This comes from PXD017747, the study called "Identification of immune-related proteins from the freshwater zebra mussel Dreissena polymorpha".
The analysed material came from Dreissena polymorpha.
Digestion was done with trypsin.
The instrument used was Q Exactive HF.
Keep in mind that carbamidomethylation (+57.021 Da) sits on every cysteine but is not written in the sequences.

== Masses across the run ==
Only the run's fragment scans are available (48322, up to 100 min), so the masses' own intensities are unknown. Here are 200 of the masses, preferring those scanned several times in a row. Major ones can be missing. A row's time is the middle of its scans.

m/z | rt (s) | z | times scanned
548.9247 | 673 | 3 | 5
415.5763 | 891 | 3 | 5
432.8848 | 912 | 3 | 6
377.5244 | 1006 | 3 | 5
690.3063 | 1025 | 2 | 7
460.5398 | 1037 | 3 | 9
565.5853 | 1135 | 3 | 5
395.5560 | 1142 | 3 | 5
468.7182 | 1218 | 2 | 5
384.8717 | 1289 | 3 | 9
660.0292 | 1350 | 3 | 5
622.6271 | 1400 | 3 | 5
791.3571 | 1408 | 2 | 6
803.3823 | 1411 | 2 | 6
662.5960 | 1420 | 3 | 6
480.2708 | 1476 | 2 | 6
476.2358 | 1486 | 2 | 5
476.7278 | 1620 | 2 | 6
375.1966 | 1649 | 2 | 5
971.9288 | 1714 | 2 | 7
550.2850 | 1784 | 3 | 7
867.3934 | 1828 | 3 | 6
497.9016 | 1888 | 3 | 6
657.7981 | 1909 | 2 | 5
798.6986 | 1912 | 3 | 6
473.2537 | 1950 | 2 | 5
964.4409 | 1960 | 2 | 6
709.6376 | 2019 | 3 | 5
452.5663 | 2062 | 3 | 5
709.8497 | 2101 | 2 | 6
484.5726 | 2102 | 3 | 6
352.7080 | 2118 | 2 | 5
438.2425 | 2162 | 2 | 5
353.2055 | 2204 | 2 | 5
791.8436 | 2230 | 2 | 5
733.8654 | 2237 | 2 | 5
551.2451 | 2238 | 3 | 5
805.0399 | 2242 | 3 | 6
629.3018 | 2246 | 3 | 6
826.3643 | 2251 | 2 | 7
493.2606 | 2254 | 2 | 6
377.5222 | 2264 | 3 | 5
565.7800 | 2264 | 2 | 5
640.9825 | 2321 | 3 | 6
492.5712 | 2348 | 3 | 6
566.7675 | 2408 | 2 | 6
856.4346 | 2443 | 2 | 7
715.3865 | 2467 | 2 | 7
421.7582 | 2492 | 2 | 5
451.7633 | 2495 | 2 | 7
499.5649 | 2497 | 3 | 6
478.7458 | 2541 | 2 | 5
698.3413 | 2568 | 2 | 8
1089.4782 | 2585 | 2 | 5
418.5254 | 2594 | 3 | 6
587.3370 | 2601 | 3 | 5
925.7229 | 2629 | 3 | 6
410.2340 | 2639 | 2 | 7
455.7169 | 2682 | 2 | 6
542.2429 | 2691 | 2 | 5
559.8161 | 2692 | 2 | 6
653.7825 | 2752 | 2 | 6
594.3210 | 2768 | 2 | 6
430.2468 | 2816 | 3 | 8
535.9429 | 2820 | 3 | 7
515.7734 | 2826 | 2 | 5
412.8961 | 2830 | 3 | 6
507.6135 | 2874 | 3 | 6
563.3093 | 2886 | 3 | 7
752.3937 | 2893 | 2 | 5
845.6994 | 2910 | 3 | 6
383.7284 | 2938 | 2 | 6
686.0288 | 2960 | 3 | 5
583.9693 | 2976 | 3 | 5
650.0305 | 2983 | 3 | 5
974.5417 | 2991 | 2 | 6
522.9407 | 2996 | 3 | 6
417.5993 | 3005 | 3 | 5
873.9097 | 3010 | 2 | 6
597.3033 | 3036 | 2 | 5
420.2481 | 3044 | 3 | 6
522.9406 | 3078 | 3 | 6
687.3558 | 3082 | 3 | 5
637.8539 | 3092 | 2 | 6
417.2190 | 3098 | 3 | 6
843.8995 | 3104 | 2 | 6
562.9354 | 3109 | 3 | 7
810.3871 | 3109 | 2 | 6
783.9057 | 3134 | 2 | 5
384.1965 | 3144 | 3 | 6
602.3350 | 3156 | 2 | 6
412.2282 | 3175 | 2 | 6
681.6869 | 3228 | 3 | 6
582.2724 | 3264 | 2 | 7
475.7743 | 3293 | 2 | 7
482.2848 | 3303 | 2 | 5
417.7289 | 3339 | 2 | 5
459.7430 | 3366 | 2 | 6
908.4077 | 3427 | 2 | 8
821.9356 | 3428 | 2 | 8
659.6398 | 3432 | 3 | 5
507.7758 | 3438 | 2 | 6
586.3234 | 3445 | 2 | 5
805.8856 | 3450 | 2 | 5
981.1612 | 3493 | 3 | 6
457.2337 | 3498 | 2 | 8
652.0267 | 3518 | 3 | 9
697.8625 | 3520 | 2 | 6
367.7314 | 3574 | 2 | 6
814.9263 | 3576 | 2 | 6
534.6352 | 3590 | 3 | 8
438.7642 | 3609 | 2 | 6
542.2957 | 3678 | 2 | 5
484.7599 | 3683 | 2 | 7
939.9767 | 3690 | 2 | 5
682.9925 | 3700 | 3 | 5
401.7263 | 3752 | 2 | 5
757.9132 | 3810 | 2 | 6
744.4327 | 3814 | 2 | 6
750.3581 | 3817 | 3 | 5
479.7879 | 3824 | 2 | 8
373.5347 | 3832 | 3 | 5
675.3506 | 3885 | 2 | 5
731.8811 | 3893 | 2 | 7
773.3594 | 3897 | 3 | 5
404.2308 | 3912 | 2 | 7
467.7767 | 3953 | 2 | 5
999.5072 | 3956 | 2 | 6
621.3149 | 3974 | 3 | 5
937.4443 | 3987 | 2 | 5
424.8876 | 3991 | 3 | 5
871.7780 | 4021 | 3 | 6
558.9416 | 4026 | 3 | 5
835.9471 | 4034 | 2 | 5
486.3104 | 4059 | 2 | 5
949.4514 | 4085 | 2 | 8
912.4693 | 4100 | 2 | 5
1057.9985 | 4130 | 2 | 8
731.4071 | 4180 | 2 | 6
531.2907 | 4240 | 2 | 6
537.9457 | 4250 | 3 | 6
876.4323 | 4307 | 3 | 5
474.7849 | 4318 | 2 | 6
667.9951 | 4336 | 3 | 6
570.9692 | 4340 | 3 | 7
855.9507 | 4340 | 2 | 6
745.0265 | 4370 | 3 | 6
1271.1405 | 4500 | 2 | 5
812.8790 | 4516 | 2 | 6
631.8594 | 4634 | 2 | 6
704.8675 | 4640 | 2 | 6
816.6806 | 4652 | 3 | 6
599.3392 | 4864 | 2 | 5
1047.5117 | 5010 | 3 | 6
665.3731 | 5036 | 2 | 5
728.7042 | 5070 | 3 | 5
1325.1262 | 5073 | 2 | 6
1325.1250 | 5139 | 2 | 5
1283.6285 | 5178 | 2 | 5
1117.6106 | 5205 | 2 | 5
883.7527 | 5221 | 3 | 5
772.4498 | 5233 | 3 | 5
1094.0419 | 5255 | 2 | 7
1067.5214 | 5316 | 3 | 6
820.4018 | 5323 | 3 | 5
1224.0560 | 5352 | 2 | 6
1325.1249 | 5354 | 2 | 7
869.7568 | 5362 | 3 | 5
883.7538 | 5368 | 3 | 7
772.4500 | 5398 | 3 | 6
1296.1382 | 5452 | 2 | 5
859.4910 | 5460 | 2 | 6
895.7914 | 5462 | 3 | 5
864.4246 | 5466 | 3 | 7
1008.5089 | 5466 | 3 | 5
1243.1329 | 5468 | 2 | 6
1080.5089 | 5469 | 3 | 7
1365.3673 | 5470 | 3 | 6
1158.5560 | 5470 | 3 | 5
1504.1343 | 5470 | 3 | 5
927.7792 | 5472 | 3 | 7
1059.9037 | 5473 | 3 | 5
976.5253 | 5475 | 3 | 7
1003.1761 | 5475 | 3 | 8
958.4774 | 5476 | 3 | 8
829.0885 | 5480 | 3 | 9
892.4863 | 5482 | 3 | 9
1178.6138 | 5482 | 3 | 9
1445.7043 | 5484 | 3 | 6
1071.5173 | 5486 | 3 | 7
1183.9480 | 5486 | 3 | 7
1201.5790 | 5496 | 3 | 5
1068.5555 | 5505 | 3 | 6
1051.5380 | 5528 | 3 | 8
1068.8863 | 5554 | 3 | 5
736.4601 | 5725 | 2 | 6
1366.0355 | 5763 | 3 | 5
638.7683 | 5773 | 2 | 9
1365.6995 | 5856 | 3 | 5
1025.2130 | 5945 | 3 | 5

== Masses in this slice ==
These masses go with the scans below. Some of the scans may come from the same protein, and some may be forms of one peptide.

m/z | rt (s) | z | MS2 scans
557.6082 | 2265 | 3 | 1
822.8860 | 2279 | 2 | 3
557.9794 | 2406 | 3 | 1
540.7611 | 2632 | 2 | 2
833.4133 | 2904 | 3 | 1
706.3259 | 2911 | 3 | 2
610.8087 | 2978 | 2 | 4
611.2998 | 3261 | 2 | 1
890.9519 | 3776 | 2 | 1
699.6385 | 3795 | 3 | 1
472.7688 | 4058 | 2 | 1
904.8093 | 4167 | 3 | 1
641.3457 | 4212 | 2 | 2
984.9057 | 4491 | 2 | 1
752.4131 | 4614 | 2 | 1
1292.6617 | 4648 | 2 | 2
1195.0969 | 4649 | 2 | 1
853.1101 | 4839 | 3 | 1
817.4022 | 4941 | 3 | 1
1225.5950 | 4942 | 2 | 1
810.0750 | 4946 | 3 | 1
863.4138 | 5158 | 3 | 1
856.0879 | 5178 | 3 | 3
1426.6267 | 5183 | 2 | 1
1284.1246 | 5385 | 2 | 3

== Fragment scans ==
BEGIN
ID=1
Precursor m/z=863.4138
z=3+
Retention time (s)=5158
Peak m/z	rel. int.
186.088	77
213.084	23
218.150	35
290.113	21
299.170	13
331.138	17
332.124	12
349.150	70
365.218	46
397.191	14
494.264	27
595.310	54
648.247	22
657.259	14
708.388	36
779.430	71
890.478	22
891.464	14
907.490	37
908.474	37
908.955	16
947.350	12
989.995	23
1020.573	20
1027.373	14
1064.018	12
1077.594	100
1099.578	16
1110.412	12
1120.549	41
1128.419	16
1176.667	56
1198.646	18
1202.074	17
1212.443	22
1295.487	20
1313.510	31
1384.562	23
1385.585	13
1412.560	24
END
Marked peaks: y2 +AK = 218.150 | y3 +F = 365.218 | y4 +E = 494.264 | y5 +T = 595.310 | y6 +L = 708.388 | y7 +A = 779.430 | y8 +Q = 907.490 | y9 +L = 1020.573 | y10 +G = 1077.594 | y11 +V = 1176.667 | y18²⁺ = 989.995 | y21²⁺ +GGF = 1120.549 | y22²⁺ +Y = 1202.074 | b2 +NA = 186.088 | b3 +Y = 349.150 | b11 = 1212.443 | b12 +T = 1313.510 | b13 +V = 1412.560 | b3-H2O = 331.138 | b3-NH3 = 332.124 | b12-H2O = 1295.487 | int(GLQ) = 299.170
Match: NAYGGFYSSQDTVVGLQALTEFAK + a sodium ion in place of a proton (+21.982 Da) (site open)
Chance of being right: 90%
Source protein: Alpha-macroglobulin receptor-binding domain-containing protein (DPMN_108714, A0A9D4K9B6)

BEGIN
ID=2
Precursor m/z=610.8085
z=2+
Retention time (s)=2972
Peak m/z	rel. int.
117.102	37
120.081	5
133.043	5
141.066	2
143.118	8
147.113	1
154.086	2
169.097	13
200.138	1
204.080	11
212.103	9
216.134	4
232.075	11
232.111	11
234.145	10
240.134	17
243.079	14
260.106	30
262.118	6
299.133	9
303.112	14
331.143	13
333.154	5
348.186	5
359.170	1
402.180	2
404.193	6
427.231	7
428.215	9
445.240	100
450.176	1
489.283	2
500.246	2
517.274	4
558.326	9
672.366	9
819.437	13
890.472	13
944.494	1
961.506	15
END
Marked peaks: y1 +K = 147.113 | y2 +S = 234.145 | y3 +N = 348.186 | y4 +P = 445.240 | y5 +I = 558.326 | y6 +N = 672.366 | y7 +F = 819.437 | y8 +A = 890.472 | y9 +A = 961.506 | b2 +VC = 260.106 | b3 +A = 331.143 | b4 +A = 402.180 | y2-H2O = 216.134 | y4-H2O = 427.231 | y4-NH3 = 428.215 | a2 = 232.111 | int(CA-CO) = 204.080 | int(PN) = 212.103 | int(CA) = 232.075 | int(FN) = 262.118 | int(PNS) = 299.133 | int(CAA) = 303.112 | int(AFN) = 333.154 | int(AAFN) = 404.193 | imm. F = 120.081 | imm. C(cam) = 133.043
Match: VCAAFNIPNSK
Chance of being right: 99%
Source protein: Alpha-macroglobulin receptor-binding domain-containing protein (DPMN_108714, A0A9D4K9B6)

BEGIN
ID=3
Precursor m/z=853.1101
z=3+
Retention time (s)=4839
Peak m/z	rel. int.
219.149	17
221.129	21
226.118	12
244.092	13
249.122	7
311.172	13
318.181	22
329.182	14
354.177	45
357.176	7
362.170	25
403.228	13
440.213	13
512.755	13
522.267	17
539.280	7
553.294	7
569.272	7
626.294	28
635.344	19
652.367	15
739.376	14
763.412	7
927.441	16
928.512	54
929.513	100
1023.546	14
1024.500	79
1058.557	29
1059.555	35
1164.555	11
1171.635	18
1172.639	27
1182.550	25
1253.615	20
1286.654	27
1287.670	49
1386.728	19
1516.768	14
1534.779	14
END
Marked peaks: y5 = 569.272 | y6 +G = 626.294 | y7 +I = 739.376 | y9 +GM = 927.441 | y10 +P = 1024.500 | y10²⁺ = 512.755 | y12 +GT = 1182.550 | y13 +A = 1253.615 | y16 +PAI = 1534.779 | b3 +EGG = 244.092 | b4 +L = 357.176 | b11 = 1023.546 | y12-H2O = 1164.555 | y16-H2O = 1516.768 | b6-H2O = 539.280 | b7-H2O = 652.367 | b14-NH3 = 1287.670 | a4 = 329.182 | int(PGA) = 226.118 | int(PGAQ) = 354.177 | int(PGAQPA) = 522.267
Match: EGGLVTLPGAQPAIAGTPGMIGYGMAK
Chance of being right: 90%
Source protein: Dihydropteridine reductase (DPMN_164062, A0A9D4EX11)

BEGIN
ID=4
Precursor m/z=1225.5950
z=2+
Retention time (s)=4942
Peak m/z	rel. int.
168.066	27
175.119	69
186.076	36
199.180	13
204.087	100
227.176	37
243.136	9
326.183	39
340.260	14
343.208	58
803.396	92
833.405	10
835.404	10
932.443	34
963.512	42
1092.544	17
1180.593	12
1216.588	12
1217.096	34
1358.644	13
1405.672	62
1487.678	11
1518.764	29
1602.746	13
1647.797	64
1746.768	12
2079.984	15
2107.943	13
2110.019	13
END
Marked peaks: y1 +R = 175.119 | y3 +PA = 343.208 | y8 = 963.512 | y9 +E = 1092.544 | y12 +PSE = 1405.672 | y13 +I = 1518.764 | y14 +E = 1647.797 | b2 +LI = 227.176 | b3 +L = 340.260 | b6 +YYD(+21.98) = 803.396 | b7 +E = 932.443 | b11 = 1358.644 | b12 +E = 1487.678 | b14 +VC = 1746.768 | y3-NH3 = 326.183 | a2 = 199.180 | parent-H2O²⁺ = 1216.588 | parent-NH3²⁺ = 1217.096 | int(EI) = 243.136
Match: LILYYDEIPSEEVCVYVPAR + a sodium ion in place of a proton (+21.982 Da) (site open)
Chance of being right: 90%
Source protein: Alpha-macroglobulin receptor-binding domain-containing protein (DPMN_108714, A0A9D4K9B6)

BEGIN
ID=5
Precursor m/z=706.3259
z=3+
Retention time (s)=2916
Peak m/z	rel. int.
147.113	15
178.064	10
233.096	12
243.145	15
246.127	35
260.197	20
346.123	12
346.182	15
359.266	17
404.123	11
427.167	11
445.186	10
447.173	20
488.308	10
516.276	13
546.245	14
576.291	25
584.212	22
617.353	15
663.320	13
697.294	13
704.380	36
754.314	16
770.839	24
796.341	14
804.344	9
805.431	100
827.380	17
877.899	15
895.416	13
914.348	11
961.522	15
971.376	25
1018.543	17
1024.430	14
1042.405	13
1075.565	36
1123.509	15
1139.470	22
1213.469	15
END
Marked peaks: y1 +K = 147.113 | y2 +L = 260.197 | y6 = 704.380 | y7 +T = 805.431 | y9 +GV = 961.522 | y10 +G = 1018.543 | b12 = 1213.469
Match: STSEAMEDFTGGVTETVDLK
Chance of being right: 90%
Source protein: Calpain catalytic domain-containing protein (DPMN_099114, A0A9D4LEW5)

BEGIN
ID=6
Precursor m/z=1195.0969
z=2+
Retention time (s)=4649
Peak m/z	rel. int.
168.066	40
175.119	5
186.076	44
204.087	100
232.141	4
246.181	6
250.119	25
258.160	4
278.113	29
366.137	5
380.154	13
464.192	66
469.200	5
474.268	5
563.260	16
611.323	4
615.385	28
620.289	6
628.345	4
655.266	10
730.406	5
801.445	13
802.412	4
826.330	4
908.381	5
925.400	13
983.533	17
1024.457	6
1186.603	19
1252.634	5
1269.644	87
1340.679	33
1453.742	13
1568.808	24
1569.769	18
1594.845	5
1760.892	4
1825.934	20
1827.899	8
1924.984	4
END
Marked peaks: y2 +VK = 246.181 | y6 = 615.385 | y7 +D = 730.406 | y8 +A = 801.445 | y12 = 1269.644 | y13 +A = 1340.679 | y14 +L = 1453.742 | y15 +D = 1568.808 | y18 +GSI = 1825.934 | y19 +V = 1924.984 | b2 +NY = 278.113 | b3 +W = 464.192 | b4 +V = 563.260 | b5 +G = 620.289 | y12-NH3 = 1252.634 | a2 = 250.119 | int(PNEQ) = 469.200 | int(PNEQAD) = 655.266
Match: NYWVGSIDLAPNEQADGNVVVK picked at isotope +1
Chance of being right: 99%
Source protein: Dihydropteridine reductase (DPMN_164062, A0A9D4EX11)

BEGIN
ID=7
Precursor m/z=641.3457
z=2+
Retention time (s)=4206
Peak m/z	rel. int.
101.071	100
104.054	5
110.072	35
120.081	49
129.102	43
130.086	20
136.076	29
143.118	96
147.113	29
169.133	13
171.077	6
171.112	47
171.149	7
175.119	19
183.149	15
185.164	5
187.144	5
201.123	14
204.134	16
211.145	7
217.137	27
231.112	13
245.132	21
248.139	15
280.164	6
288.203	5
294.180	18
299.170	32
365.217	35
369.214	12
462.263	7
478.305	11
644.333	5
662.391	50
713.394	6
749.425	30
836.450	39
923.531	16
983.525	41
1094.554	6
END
Marked peaks: y1 +K = 147.113 | y2 +F = 294.180 | y3 +A = 365.217 | y4 +I = 478.305 | y6 +PS = 662.391 | y7 +S = 749.425 | y8 +S = 836.450 | y9 +F = 983.525 | b2 +GL = 171.112 | b3 +Q = 299.170 | y1-H2O = 129.102 | y1-NH3 = 130.086 | y10-NH3 = 1094.554 | a2 = 143.118 | int(SI) = 201.123 | int(PSIA) = 369.214 | imm. Q = 101.071 | imm. F = 120.081
Match: GLQFSSPSIAFK
Chance of being right: 99%
Source protein: Uncharacterized protein (DPMN_145833, A0A9D4F4T3)

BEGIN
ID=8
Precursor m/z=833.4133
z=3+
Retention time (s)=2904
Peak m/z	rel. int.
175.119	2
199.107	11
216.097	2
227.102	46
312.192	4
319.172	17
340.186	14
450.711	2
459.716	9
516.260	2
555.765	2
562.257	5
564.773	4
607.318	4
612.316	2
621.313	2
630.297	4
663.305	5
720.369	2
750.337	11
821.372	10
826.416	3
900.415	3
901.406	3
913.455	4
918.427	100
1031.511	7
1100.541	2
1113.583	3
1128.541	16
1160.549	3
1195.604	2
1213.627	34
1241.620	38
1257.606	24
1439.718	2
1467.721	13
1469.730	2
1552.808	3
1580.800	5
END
Marked peaks: y1 +R = 175.119 | y3 +SG = 319.172 | y6 +GAD = 562.257 | y7 +T = 663.305 | y8 +S = 750.337 | y9 +A = 821.372 | y10 +P = 918.427 | y10²⁺ = 459.716 | y11 +I = 1031.511 | y11²⁺ = 516.260 | y12 +E = 1160.549 | y13 +P = 1257.606 | b3 +AGS = 216.097 | b8 = 630.297 | b10 +PV = 826.416 | b11 +S = 913.455 | b14 +TGG = 1128.541 | b14²⁺ = 564.773 | b15 +L = 1241.620 | b15²⁺ = 621.313 | b17 +PE = 1467.721 | b18 +I = 1580.800 | y10-H2O = 900.415 | y10-NH3 = 901.406 | y10-H2O²⁺ = 450.711 | b14-H2O²⁺ = 555.765 | a14 = 1100.541 | a15 = 1213.627 | a17 = 1439.718 | a18 = 1552.808 | int(PE-CO) = 199.107 | int(PE) = 227.102 | int(LPE) = 340.186
Match: AGSGSGGRPVSTGGLPEIPASTGADSGR
Chance of being right: 75%
Competing matches: something else, 25%

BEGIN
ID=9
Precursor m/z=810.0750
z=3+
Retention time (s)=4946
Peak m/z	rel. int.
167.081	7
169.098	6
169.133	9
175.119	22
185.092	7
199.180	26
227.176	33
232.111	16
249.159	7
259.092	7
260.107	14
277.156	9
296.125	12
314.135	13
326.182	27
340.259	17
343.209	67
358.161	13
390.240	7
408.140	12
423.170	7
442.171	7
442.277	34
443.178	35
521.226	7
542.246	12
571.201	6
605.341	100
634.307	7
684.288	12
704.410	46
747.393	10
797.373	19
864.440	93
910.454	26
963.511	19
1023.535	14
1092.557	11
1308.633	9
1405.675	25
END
Relative to scan 4, this peptide measures about 21.97 Da lighter. Shared peaks include scan 4's b2, b3, y1, y3, y8, y9 and y12. Moved by the same mass: scan 4's b7 to 910.454.
Marked peaks: y1 +R = 175.119 | y3 +PA = 343.209 | y4 +V = 442.277 | y5 +Y = 605.341 | y6 +V = 704.410 | y7 +C = 864.440 | y8 +V = 963.511 | y9 +E = 1092.557 | y11 +SE = 1308.633 | y12 +P = 1405.675 | b2 +LI = 227.176 | b3 +L = 340.259 | b7 = 910.454 | b8 +I = 1023.535 | y3-NH3 = 326.182 | a2 = 199.180 | int(PS-H2O) = 167.081 | int(PA) = 169.098 | int(PS) = 185.092 | int(VC-CO) = 232.111 | int(LY-CO) = 249.159 | int(EE) = 259.092 | int(VC) = 260.107 | int(LY) = 277.156 | int(PSE-H2O) = 296.125 | int(PSE) = 314.135 | int(DEI) = 358.161 | int(ILY) = 390.240 | int(YDE) = 408.140 | int(CVY) = 423.170 | int(PSEE) = 443.178 | int(YDEI) = 521.226 | int(PSEEV) = 542.246 | int(YYDE) = 571.201
Match: LILYYDEIPSEEVCVYVPAR
Chance of being right: 99%
Source protein: Alpha-macroglobulin receptor-binding domain-containing protein (DPMN_108714, A0A9D4K9B6)

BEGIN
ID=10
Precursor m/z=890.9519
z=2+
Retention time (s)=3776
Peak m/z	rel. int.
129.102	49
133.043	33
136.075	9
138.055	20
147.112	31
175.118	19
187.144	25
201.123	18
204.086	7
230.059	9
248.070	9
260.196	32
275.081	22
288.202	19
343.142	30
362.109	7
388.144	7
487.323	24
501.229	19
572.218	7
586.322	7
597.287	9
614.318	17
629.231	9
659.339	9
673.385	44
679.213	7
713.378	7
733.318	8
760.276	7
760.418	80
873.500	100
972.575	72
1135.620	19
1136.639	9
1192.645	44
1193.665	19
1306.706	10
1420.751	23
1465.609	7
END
Marked peaks: y1 +K = 147.112 | y2 +I = 260.196 | y4 +NI = 487.323 | y6 +GE = 673.385 | y7 +S = 760.418 | y8 +L = 873.500 | y9 +V = 972.575 | y10 +Y = 1135.620 | y11 +G = 1192.645 | y12 +N = 1306.706 | y13 +N = 1420.751 | b2 +IS = 201.123 | y1-H2O = 129.102 | b3-H2O = 343.142 | b5-NH3 = 572.218 | b6-NH3 = 629.231 | int(SC-H2O) = 230.059 | int(SC) = 248.070 | int(CN) = 275.081 | int(SGEN) = 388.144 | imm. C(cam) = 133.043 | imm. Y = 136.075
Match: ISCNNGYVLSGENIIK
Chance of being right: 99%
Source protein: Sushi domain-containing protein (DPMN_061121, A0A9D4C788)

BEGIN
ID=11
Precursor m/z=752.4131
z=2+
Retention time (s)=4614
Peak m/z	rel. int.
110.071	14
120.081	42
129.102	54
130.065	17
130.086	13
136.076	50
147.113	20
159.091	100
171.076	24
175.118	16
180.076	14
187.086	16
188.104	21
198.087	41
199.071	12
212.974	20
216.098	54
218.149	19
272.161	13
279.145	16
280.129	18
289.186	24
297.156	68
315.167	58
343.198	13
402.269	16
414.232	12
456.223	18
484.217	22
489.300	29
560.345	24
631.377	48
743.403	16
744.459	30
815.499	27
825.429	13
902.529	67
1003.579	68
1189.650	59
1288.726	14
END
Marked peaks: y1 +K = 147.113 | y2 +A = 218.149 | y3 +A = 289.186 | y4 +L = 402.269 | y5 +S = 489.300 | y6 +A = 560.345 | y7 +A = 631.377 | y8 +I = 744.459 | y9 +A = 815.499 | y10 +S = 902.529 | y11 +T = 1003.579 | y12 +W = 1189.650 | y13 +V = 1288.726 | b2 +QS = 216.098 | b3 +V = 315.167 | y1-H2O = 129.102 | y1-NH3 = 130.086 | y3-NH3 = 272.161 | b2-H2O = 198.087 | b2-NH3 = 199.071 | b3-H2O = 297.156 | b4-NH3 = 484.217 | a2 = 188.104 | parent-H2O²⁺ = 743.403 | int(SAIA) = 343.198 | imm. W = 159.091
Match: QSVWTSAIAASLAAK
Chance of being right: 99%
Source protein: Dihydropteridine reductase (DPMN_164062, A0A9D4EX11)

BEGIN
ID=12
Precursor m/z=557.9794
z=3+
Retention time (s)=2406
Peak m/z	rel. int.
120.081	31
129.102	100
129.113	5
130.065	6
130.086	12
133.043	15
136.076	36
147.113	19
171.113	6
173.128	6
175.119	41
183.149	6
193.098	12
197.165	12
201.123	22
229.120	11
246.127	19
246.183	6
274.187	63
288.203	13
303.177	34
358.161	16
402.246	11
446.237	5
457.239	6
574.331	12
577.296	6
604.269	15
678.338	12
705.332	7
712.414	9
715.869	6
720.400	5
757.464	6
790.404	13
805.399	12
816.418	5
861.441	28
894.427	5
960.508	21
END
Marked peaks: y1 +R = 175.119 | y2 +V = 274.187 | y4 +GD = 446.237 | y5 +K = 574.331 | y7 +SE = 790.404 | y8 +A = 861.441 | y9 +V = 960.508 | y13²⁺ = 715.869 | b6 = 712.414 | int(VEE) = 358.161 | imm. R = 129.113
Match: KIVEEIVASEKGDVR
Chance of being right: 99%
Source protein: VWFA domain-containing protein (DPMN_101876, A0A9D4LI89)

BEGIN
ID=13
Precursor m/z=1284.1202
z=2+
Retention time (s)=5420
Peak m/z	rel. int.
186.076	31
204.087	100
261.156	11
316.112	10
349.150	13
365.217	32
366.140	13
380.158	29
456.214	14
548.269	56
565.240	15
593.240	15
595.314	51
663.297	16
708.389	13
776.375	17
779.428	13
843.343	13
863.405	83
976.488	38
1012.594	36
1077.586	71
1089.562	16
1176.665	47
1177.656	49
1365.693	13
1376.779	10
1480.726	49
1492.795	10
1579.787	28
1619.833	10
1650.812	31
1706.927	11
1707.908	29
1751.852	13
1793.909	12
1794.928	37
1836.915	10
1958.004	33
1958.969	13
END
Compared with scan 1, this peptide measures about 20.99 Da lighter. Shared peaks include scan 1's b3, y3, y5, y6, y7, y10 and y11.
Marked peaks: y3 +FAK = 365.217 | y5 +TE = 595.314 | y6 +L = 708.389 | y7 +A = 779.428 | y10 +GLQ = 1077.586 | y11 +V = 1176.665 | y13 +TV = 1376.779 | y16 +SQ(+0.98)D = 1707.908 | y17 +S = 1794.928 | y18 +Y = 1958.004 | b3 +NAY = 349.150 | b6-NH3 = 593.240 | b8-NH3 = 843.343
Match: NAYGGFYSSQ(+0.98)DTVVGLQALTEFAK
Chance of being right: 70%
Competing matches: something else, 30%
Source protein: Alpha-macroglobulin receptor-binding domain-containing protein (DPMN_108714, A0A9D4K9B6), if the peptide is right

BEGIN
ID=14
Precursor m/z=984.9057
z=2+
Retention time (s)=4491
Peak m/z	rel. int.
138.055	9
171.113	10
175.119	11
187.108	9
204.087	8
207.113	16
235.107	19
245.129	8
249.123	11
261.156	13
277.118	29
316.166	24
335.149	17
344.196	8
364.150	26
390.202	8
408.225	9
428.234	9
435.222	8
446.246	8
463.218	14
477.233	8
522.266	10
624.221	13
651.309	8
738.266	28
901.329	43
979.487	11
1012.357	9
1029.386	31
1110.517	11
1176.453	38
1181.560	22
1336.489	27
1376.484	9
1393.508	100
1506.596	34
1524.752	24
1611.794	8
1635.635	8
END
Marked peaks: y1 +R = 175.119 | y2 +C = 335.149 | y4 +CE = 624.221 | y5 +N = 738.266 | y6 +Y = 901.329 | y7 +Q = 1029.386 | y8 +F = 1176.453 | y9 +C = 1336.489 | y10 +G = 1393.508 | y11 +L = 1506.596 | y12 +E = 1635.635 | b2 +VS = 187.108 | b4 +FE = 463.218 | y7-NH3 = 1012.357 | y10-NH3 = 1376.484 | b3-H2O = 316.166 | a4 = 435.222 | int(LG) = 171.113 | int(SF-CO) = 207.113 | int(SF) = 235.107 | int(FE-CO) = 249.123 | int(FE) = 277.118 | int(SFE) = 364.150 | int(FEL) = 390.202 | int(SFEL) = 477.233
Match: VSFELGCFQYNCECR
Chance of being right: 99%
Source protein: Uncharacterized protein (DPMN_031327, A0A9D4RIZ7)

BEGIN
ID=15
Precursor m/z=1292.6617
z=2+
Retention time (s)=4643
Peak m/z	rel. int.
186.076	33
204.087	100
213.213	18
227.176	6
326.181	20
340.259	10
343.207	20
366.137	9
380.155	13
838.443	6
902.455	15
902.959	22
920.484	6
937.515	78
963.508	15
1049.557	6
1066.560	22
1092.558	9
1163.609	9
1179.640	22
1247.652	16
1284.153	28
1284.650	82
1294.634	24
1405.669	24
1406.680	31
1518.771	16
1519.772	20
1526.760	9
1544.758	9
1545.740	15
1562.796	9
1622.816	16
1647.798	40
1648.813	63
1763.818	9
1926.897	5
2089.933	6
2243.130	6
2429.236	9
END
Compared with scan 9, the neutral mass is about 156.11 Da heavier. Shared peaks include scan 9's y3, y8, y9 and y12. Shifted by that mass: that scan's b7 to 1066.560 (b8 here), b8 to 1179.640 (b9 here).
Marked peaks: y3 +PAR = 343.207 | y8 = 963.508 | y9 +E = 1092.558 | y12 +PSE = 1405.669 | y13 +I = 1518.771 | y14 +E = 1647.798 | b7 = 937.515 | b8 +E = 1066.560 | b9 +I = 1179.640 | y3-NH3 = 326.181 | b7-NH3 = 920.484 | parent-NH3²⁺ = 1284.153 | int(LIL) = 340.259 | parent-NH3²⁺ M+1 = 1284.650 | y12 M+1 = 1406.680 | y13 M+1 = 1519.772 | y14 M+1 = 1648.813
Match: RLILYYDEIPSEEVCVYVPAR
Chance of being right: 90%
Source protein: Alpha-macroglobulin receptor-binding domain-containing protein (DPMN_108714, A0A9D4K9B6)

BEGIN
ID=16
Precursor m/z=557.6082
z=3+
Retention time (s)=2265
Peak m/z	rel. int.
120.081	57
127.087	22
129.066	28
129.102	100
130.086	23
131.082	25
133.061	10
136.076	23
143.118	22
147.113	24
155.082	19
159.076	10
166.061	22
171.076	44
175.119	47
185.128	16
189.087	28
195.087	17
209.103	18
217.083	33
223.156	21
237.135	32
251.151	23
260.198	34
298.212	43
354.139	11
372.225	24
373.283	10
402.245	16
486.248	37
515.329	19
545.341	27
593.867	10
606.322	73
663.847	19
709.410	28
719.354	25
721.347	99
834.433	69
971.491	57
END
Marked peaks: y1 +R = 175.119 | y6 = 606.322 | y7 +D = 721.347 | y8 +I = 834.433 | y9 +H = 971.491 | y9²⁺ = 486.248 | y13²⁺ = 663.847 | b2 +TD = 217.083 | y14-NH3²⁺ = 719.354 | a2 = 189.087
Match: TDQANGLHIDGSTVSR
Chance of being right: 90%
Source protein: Sushi domain-containing protein (DPMN_061121, A0A9D4C788)

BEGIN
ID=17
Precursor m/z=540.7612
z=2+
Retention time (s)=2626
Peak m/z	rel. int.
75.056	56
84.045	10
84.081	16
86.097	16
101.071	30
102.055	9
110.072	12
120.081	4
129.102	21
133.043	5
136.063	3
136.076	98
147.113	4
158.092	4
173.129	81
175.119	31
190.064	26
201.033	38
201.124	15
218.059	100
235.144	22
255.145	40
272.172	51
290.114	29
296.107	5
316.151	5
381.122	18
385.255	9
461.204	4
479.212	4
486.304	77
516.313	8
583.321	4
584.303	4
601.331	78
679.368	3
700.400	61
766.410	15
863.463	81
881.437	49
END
Marked peaks: y1 +R = 175.119 | y2 +P = 272.172 | y3 +I = 385.255 | y4 +T = 486.304 | y5 +D = 601.331 | y6 +V = 700.400 | y7 +Y = 863.463 | b2 +GC = 218.059 | b3 +Y = 381.122 | y1-NH3 = 158.092 | y2-NH3 = 255.145 | y4-NH3²⁺ = 235.144 | y5-H2O = 583.321 | y5-NH3 = 584.303 | a2 = 190.064 | int(YVDT) = 479.212 | imm. L/I = 86.097 | imm. C(cam) = 133.043 | imm. Y = 136.076
Match: GCYVDTIPR
Chance of being right: 99%
Source protein: WSC domain-containing protein (DPMN_146492, A0A9D4FAE9)
Likely co-fragmented peptide: TVDSYIVER (2+, m/z 541.28): b2 = 201.124 | b3 = 316.151 | y4 = 516.313 | y6 = 766.410 | y7 = 881.437

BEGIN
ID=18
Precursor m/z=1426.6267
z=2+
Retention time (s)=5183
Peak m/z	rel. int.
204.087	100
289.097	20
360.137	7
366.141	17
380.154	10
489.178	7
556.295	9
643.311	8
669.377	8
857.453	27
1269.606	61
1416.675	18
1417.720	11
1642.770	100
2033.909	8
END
Marked peaks: y4 = 556.295 | y5 +I = 669.377 | y7 +TS = 857.453 | y11 = 1269.606 | y12 +F = 1416.675 | y14 +PE = 1642.770 | y17 +FED = 2033.909 | b2 +CQ = 289.097 | b3 +A = 360.137 | b4 +E = 489.178
Match: CQAEGCLFEDPEFPAEDTSIFFSR
Chance of being right: 90%
Source protein: Calpain catalytic domain-containing protein (DPMN_099114, A0A9D4LEW5)

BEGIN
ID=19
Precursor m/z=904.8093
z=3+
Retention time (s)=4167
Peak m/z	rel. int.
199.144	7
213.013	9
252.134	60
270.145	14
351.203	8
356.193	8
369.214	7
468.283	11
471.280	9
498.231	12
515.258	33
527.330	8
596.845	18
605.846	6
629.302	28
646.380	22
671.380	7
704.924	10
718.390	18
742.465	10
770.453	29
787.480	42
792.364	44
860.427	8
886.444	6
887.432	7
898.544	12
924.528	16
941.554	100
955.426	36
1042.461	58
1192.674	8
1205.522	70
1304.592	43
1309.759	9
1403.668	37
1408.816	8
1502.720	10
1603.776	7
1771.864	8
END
Marked peaks: y4 = 515.258 | y5 +N = 629.302 | y6 +Y = 792.364 | y7 +Y = 955.426 | y8 +S = 1042.461 | y9 +Y = 1205.522 | y10 +V = 1304.592 | y11 +V = 1403.668 | y12 +V = 1502.720 | y13 +T = 1603.776 | y15 +PA = 1771.864 | y15²⁺ = 886.444 | b5 = 527.330 | b7 +SG = 671.380 | b8 +V = 770.453 | b9 +K(+43.01) = 941.554 | b9²⁺ = 471.280 | b12²⁺ +PAT = 605.846 | b13 +V = 1309.759 | b14 +V = 1408.816 | b14²⁺ = 704.924 | y4-NH3 = 498.231 | b9-NH3 = 924.528 | b12-H2O = 1192.674 | b12-H2O²⁺ = 596.845 | b13-H2O²⁺ = 646.380 | int(VV) = 199.144 | int(PAT-H2O) = 252.134 | int(PAT) = 270.145 | int(PATV) = 369.214 | int(PATVV) = 468.283
Match: RISAVSGVK(+43.01)PATVVVYSYYNPNER
Chance of being right: 90%
Source protein: Alpha-macroglobulin receptor-binding domain-containing protein (DPMN_108714, A0A9D4K9B6)

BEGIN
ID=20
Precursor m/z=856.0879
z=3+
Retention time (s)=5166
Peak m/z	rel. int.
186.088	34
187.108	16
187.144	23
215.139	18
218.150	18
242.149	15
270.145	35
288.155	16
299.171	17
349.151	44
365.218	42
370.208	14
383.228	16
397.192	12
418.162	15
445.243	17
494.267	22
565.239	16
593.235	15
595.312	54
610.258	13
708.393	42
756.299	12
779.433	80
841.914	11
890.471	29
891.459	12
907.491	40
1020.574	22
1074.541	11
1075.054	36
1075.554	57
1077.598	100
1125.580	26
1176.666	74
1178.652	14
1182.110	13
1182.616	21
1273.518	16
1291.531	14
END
Compared with scan 1, this peptide measures about 21.98 Da lighter. Recurring here: that scan's y4, y5, y6, y7, y8, y9, y10 and y11. Shifted by that mass: scan 1's b12 to 1291.531.
Marked peaks: y2 +AK = 218.150 | y3 +F = 365.218 | y4 +E = 494.267 | y5 +T = 595.312 | y6 +L = 708.393 | y7 +A = 779.433 | y8 +Q = 907.491 | y9 +L = 1020.574 | y10 +G = 1077.598 | y11 +V = 1176.666 | b2 +NA = 186.088 | b3 +Y = 349.151 | b6 +GGF = 610.258 | b12 = 1291.531 | y8-NH3 = 890.471 | y8-H2O²⁺ = 445.243 | b6-NH3 = 593.235 | b7-NH3 = 756.299 | b12-H2O = 1273.518 | int(LT-CO) = 187.144 | int(LT) = 215.139 | int(LQ) = 242.149 | int(GLQ) = 299.171 | int(GLQA) = 370.208
Match: NAYGGFYSSQDTVVGLQALTEFAK
Chance of being right: 99%
Source protein: Alpha-macroglobulin receptor-binding domain-containing protein (DPMN_108714, A0A9D4K9B6)

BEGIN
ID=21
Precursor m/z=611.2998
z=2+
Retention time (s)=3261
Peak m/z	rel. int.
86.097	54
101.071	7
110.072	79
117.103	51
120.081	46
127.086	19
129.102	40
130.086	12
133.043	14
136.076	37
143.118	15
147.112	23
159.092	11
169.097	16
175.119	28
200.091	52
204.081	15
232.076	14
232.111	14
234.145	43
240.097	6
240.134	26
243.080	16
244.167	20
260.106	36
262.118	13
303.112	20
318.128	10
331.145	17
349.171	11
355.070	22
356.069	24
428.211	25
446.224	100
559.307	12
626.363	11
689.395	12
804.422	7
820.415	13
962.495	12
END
Against scan 2, the neutral mass is about 0.98 Da heavier. Recurring here: scan 2's b2, b3, y1 and y2. Moved by the same mass: that scan's y3 to 349.171, y4 to 446.224, y5 to 559.307, y7 to 820.415, y9 to 962.495.
Marked peaks: y1 +K = 147.112 | y2 +S = 234.145 | y3 +N(+0.98) = 349.171 | y4 +P = 446.224 | y5 +I = 559.307 | y7 +FN = 820.415 | y9 +AA = 962.495 | b2 +VC = 260.106 | b3 +A = 331.145 | y1-H2O = 129.102 | y1-NH3 = 130.086 | y4-H2O = 428.211 | a2 = 232.111 | int(CA-CO) = 204.081 | int(CA) = 232.076 | int(FN) = 262.118 | int(CAA) = 303.112 | imm. L/I = 86.097 | imm. F = 120.081 | imm. C(cam) = 133.043
Match: VCAAFNIPN(+0.98)SK
Chance of being right: 99%
Source protein: Alpha-macroglobulin receptor-binding domain-containing protein (DPMN_108714, A0A9D4K9B6)

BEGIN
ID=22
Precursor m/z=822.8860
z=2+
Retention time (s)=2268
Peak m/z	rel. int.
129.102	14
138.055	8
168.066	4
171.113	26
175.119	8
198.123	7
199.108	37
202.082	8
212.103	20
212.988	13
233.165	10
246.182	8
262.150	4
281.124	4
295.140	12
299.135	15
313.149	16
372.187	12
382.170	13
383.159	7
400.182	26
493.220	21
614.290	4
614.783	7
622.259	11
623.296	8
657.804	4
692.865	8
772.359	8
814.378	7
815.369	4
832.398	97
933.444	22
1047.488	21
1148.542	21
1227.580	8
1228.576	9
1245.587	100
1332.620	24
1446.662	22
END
Marked peaks: y1 +R = 175.119 | y2 +S = 262.150 | y4 +CA = 493.220 | y5 +E = 622.259 | y7 +PL = 832.398 | y8 +T = 933.444 | y9 +N = 1047.488 | y10 +T = 1148.542 | y11 +P = 1245.587 | y11²⁺ = 623.296 | y12 +S = 1332.620 | y13 +N = 1446.662 | y14²⁺ +P = 772.359 | b2 +TP = 199.108 | b3 +N = 313.149 | b4 +S = 400.182 | y7-NH3 = 815.369 | y11-H2O = 1227.580 | y11-H2O²⁺ = 614.290 | y11-NH3²⁺ = 614.783 | y12-H2O²⁺ = 657.804 | b3-H2O = 295.140 | b4-H2O = 382.170 | b4-NH3 = 383.159 | a2 = 171.113 | a4 = 372.187 | parent-NH3²⁺ = 814.378 | int(NS) = 202.082 | int(PN) = 212.103 | int(PNS-H2O) = 281.124 | int(PNS) = 299.135 | y11-H2O M+1 = 1228.576
Match: TPNSPTNTPLECASR
Chance of being right: 99%
Source protein: WSC domain-containing protein (DPMN_146492, A0A9D4FAE9)

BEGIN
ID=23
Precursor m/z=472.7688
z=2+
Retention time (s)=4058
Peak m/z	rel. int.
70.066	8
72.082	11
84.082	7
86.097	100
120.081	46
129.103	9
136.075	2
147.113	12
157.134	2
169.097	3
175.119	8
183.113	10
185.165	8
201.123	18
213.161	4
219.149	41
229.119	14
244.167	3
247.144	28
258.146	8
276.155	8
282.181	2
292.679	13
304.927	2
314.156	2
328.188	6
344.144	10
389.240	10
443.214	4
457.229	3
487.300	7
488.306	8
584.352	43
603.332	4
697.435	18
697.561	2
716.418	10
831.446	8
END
Marked peaks: y1 +K = 147.113 | y2 +E = 276.155 | y3 +L = 389.240 | y4 +V = 488.306 | y5 +D = 603.332 | y6 +L = 716.418 | y7 +D = 831.446 | b2 +LD = 229.119 | b4 +LD = 457.229 | y1-H2O = 129.103 | y2-H2O = 258.146 | a2 = 201.123 | int(VL-CO) = 185.165 | int(VL) = 213.161 | int(LDV) = 328.188 | int(DLD) = 344.144 | int(DLDV) = 443.214 | imm. V = 72.082 | imm. K-NH3 = 84.082 | imm. L/I = 86.097
Match: LDLDVLEK
Chance of being right: 99%
Source protein: Serpin domain-containing protein (DPMN_160153, A0A9D4INI1)

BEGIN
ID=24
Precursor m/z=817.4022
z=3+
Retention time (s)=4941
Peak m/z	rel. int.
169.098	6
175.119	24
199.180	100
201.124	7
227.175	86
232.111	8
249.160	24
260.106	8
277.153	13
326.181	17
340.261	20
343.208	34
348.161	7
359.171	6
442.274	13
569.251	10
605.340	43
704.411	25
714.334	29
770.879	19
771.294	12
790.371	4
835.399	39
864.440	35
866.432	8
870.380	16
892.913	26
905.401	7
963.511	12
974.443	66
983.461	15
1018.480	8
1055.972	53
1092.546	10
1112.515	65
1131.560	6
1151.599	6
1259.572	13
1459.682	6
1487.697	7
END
The same neutral mass as scan 4, at another charge and at about the same time. A modification may sit on another residue here, which would move the fragments between the two sites. The peaks in common include that scan's b2, b3, b12, y1, y3, y8 and y9.
Marked peaks: y1 +R = 175.119 | y3 +PA = 343.208 | y4 +V = 442.274 | y5 +Y = 605.340 | y6 +V = 704.411 | y7 +C = 864.440 | y8 +V = 963.511 | y9 +E = 1092.546 | y12²⁺ +PSE(+21.98) = 714.334 | y13²⁺ +I = 770.879 | y14²⁺ +E = 835.399 | y15²⁺ +D = 892.913 | y16²⁺ +Y = 974.443 | y17²⁺ +Y = 1055.972 | y18²⁺ +L = 1112.515 | b2 +LI = 227.175 | b3 +L = 340.261 | b12 = 1487.697 | y3-NH3 = 326.181 | a2 = 199.180 | int(PA) = 169.098 | int(VC-CO) = 232.111 | int(LY-CO) = 249.160 | int(VC) = 260.106 | int(LY) = 277.153
Match: LILYYDEIPSEEVCVYVPAR + a sodium ion in place of a proton (+21.982 Da) (site open)
Chance of being right: 90%
Source protein: Alpha-macroglobulin receptor-binding domain-containing protein (DPMN_108714, A0A9D4K9B6)

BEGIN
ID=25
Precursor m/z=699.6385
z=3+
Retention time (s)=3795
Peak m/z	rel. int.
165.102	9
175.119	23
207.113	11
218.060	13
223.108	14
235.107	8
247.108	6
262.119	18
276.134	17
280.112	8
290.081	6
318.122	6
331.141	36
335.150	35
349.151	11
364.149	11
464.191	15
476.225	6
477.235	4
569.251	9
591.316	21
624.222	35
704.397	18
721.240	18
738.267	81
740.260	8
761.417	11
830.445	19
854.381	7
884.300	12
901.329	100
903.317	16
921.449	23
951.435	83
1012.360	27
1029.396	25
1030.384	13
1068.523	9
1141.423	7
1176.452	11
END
Compared with scan 14, this peptide measures about 128.10 Da heavier. Recurring here: scan 14's y1, y2, y4, y5, y6, y7 and y8. Moved by the same mass: that scan's b4 to 591.316 (b5 here).
Marked peaks: y1 +R = 175.119 | y2 +C = 335.150 | y3 +E = 464.191 | y4 +C = 624.222 | y5 +N = 738.267 | y6 +Y = 901.329 | y7 +Q = 1029.396 | y8 +F = 1176.452 | b5 = 591.316 | b6 +L = 704.397 | b7 +G = 761.417 | b8 +C = 921.449 | b9 +F = 1068.523 | y2-NH3 = 318.122 | y5-NH3 = 721.240 | y6-NH3 = 884.300 | y7-NH3 = 1012.360 | int(SF-CO) = 207.113 | int(GC) = 218.060 | int(SF) = 235.107 | int(FQ) = 276.134 | int(CE) = 290.081 | int(LGC) = 331.141 | int(SFE) = 364.149 | int(SFEL) = 477.235
Match: KVSFELGCFQYNCECR
Chance of being right: 99%
Source protein: Uncharacterized protein (DPMN_031327, A0A9D4RIZ7)

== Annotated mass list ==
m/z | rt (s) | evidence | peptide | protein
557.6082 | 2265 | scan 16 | TDQANGLHIDGSTVSR | Sushi domain-containing protein (A0A9D4C788)
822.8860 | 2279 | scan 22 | TPNSPTNTPLECASR | WSC domain-containing protein (A0A9D4FAE9)
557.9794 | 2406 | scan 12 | KIVEEIVASEKGDVR | VWFA domain-containing protein (A0A9D4LI89)
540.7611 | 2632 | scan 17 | GCYVDTIPR | WSC domain-containing protein (A0A9D4FAE9)
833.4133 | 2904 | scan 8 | AGSGSGGRPVSTGGLPEIPASTGADSGR (uncertain) | -
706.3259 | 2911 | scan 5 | STSEAMEDFTGGVTETVDLK | Calpain catalytic domain-containing protein (A0A9D4LEW5)
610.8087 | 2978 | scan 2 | VCAAFNIPNSK | Alpha-macroglobulin receptor-binding domain-containing protein (A0A9D4K9B6)
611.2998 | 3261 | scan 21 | VCAAFNIPN(+0.98)SK | Alpha-macroglobulin receptor-binding domain-containing protein (A0A9D4K9B6)
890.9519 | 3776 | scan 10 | ISCNNGYVLSGENIIK | Sushi domain-containing protein (A0A9D4C788)
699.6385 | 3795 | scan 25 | KVSFELGCFQYNCECR | Uncharacterized protein (A0A9D4RIZ7)
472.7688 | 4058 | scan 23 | LDLDVLEK | Serpin domain-containing protein (A0A9D4INI1)
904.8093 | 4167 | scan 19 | RISAVSGVK(+43.01)PATVVVYSYYNPNER | Alpha-macroglobulin receptor-binding domain-containing protein (A0A9D4K9B6)
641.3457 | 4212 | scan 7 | GLQFSSPSIAFK | Uncharacterized protein (A0A9D4F4T3)
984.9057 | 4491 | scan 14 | VSFELGCFQYNCECR | Uncharacterized protein (A0A9D4RIZ7)
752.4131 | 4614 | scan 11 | QSVWTSAIAASLAAK | Dihydropteridine reductase (A0A9D4EX11)
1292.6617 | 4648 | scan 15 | RLILYYDEIPSEEVCVYVPAR | Alpha-macroglobulin receptor-binding domain-containing protein (A0A9D4K9B6)
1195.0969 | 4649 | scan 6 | NYWVGSIDLAPNEQADGNVVVK picked at isotope +1 | Dihydropteridine reductase (A0A9D4EX11)
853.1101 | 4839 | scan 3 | EGGLVTLPGAQPAIAGTPGMIGYGMAK | Dihydropteridine reductase (A0A9D4EX11)
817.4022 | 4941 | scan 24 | LILYYDEIPSEEVCVYVPAR with a sodium ion in place of a proton (+21.982 Da) (unlocalised) | Alpha-macroglobulin receptor-binding domain-containing protein (A0A9D4K9B6)
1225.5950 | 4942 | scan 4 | LILYYDEIPSEEVCVYVPAR plus a sodium ion in place of a proton (+21.982 Da), site not determined | Alpha-macroglobulin receptor-binding domain-containing protein (A0A9D4K9B6)
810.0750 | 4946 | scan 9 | LILYYDEIPSEEVCVYVPAR | Alpha-macroglobulin receptor-binding domain-containing protein (A0A9D4K9B6)
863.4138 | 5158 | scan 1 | NAYGGFYSSQDTVVGLQALTEFAK with a sodium ion in place of a proton (+21.982 Da); the site is not settled | Alpha-macroglobulin receptor-binding domain-containing protein (A0A9D4K9B6)
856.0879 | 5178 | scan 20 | NAYGGFYSSQDTVVGLQALTEFAK | Alpha-macroglobulin receptor-binding domain-containing protein (A0A9D4K9B6)
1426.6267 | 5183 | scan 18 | CQAEGCLFEDPEFPAEDTSIFFSR | Calpain catalytic domain-containing protein (A0A9D4LEW5)
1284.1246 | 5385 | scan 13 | NAYGGFYSSQ(+0.98)DTVVGLQALTEFAK (uncertain) | Alpha-macroglobulin receptor-binding domain-containing protein (A0A9D4K9B6), if the peptide is right

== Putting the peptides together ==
- Scans 1, 2, 4, 9, 15, 19, 20, 21 and 24: 5 peptides of Alpha-macroglobulin receptor-binding domain-containing protein (DPMN_108714, A0A9D4K9B6). These scans cover residues 85-108, 204-214 and 250-294 of its 332 residues. Scan 13 may belong here too.
- Scans 3, 6 and 11: 3 peptides of Dihydropteridine reductase (DPMN_164062, A0A9D4EX11). These scans cover residues 28-49, 104-118 and 122-148 of its 236 residues.
- Scans 5 and 18: 2 peptides of Calpain catalytic domain-containing protein (DPMN_099114, A0A9D4LEW5). These scans cover residues 111-134 and 266-285 of its 511 residues.
- Scans 10 and 16: 2 peptides of Sushi domain-containing protein (DPMN_061121, A0A9D4C788). These scans cover residues 448-463 and 867-882 of its 962 residues.
- Scans 14 and 25: 2 peptides of Uncharacterized protein (DPMN_031327, A0A9D4RIZ7). These scans cover residues 14-29 of its 83 residues.
- Scans 17 and 22: 2 peptides of WSC domain-containing protein (DPMN_146492, A0A9D4FAE9). These scans cover residues 149-157 and 164-178 of its 232 residues.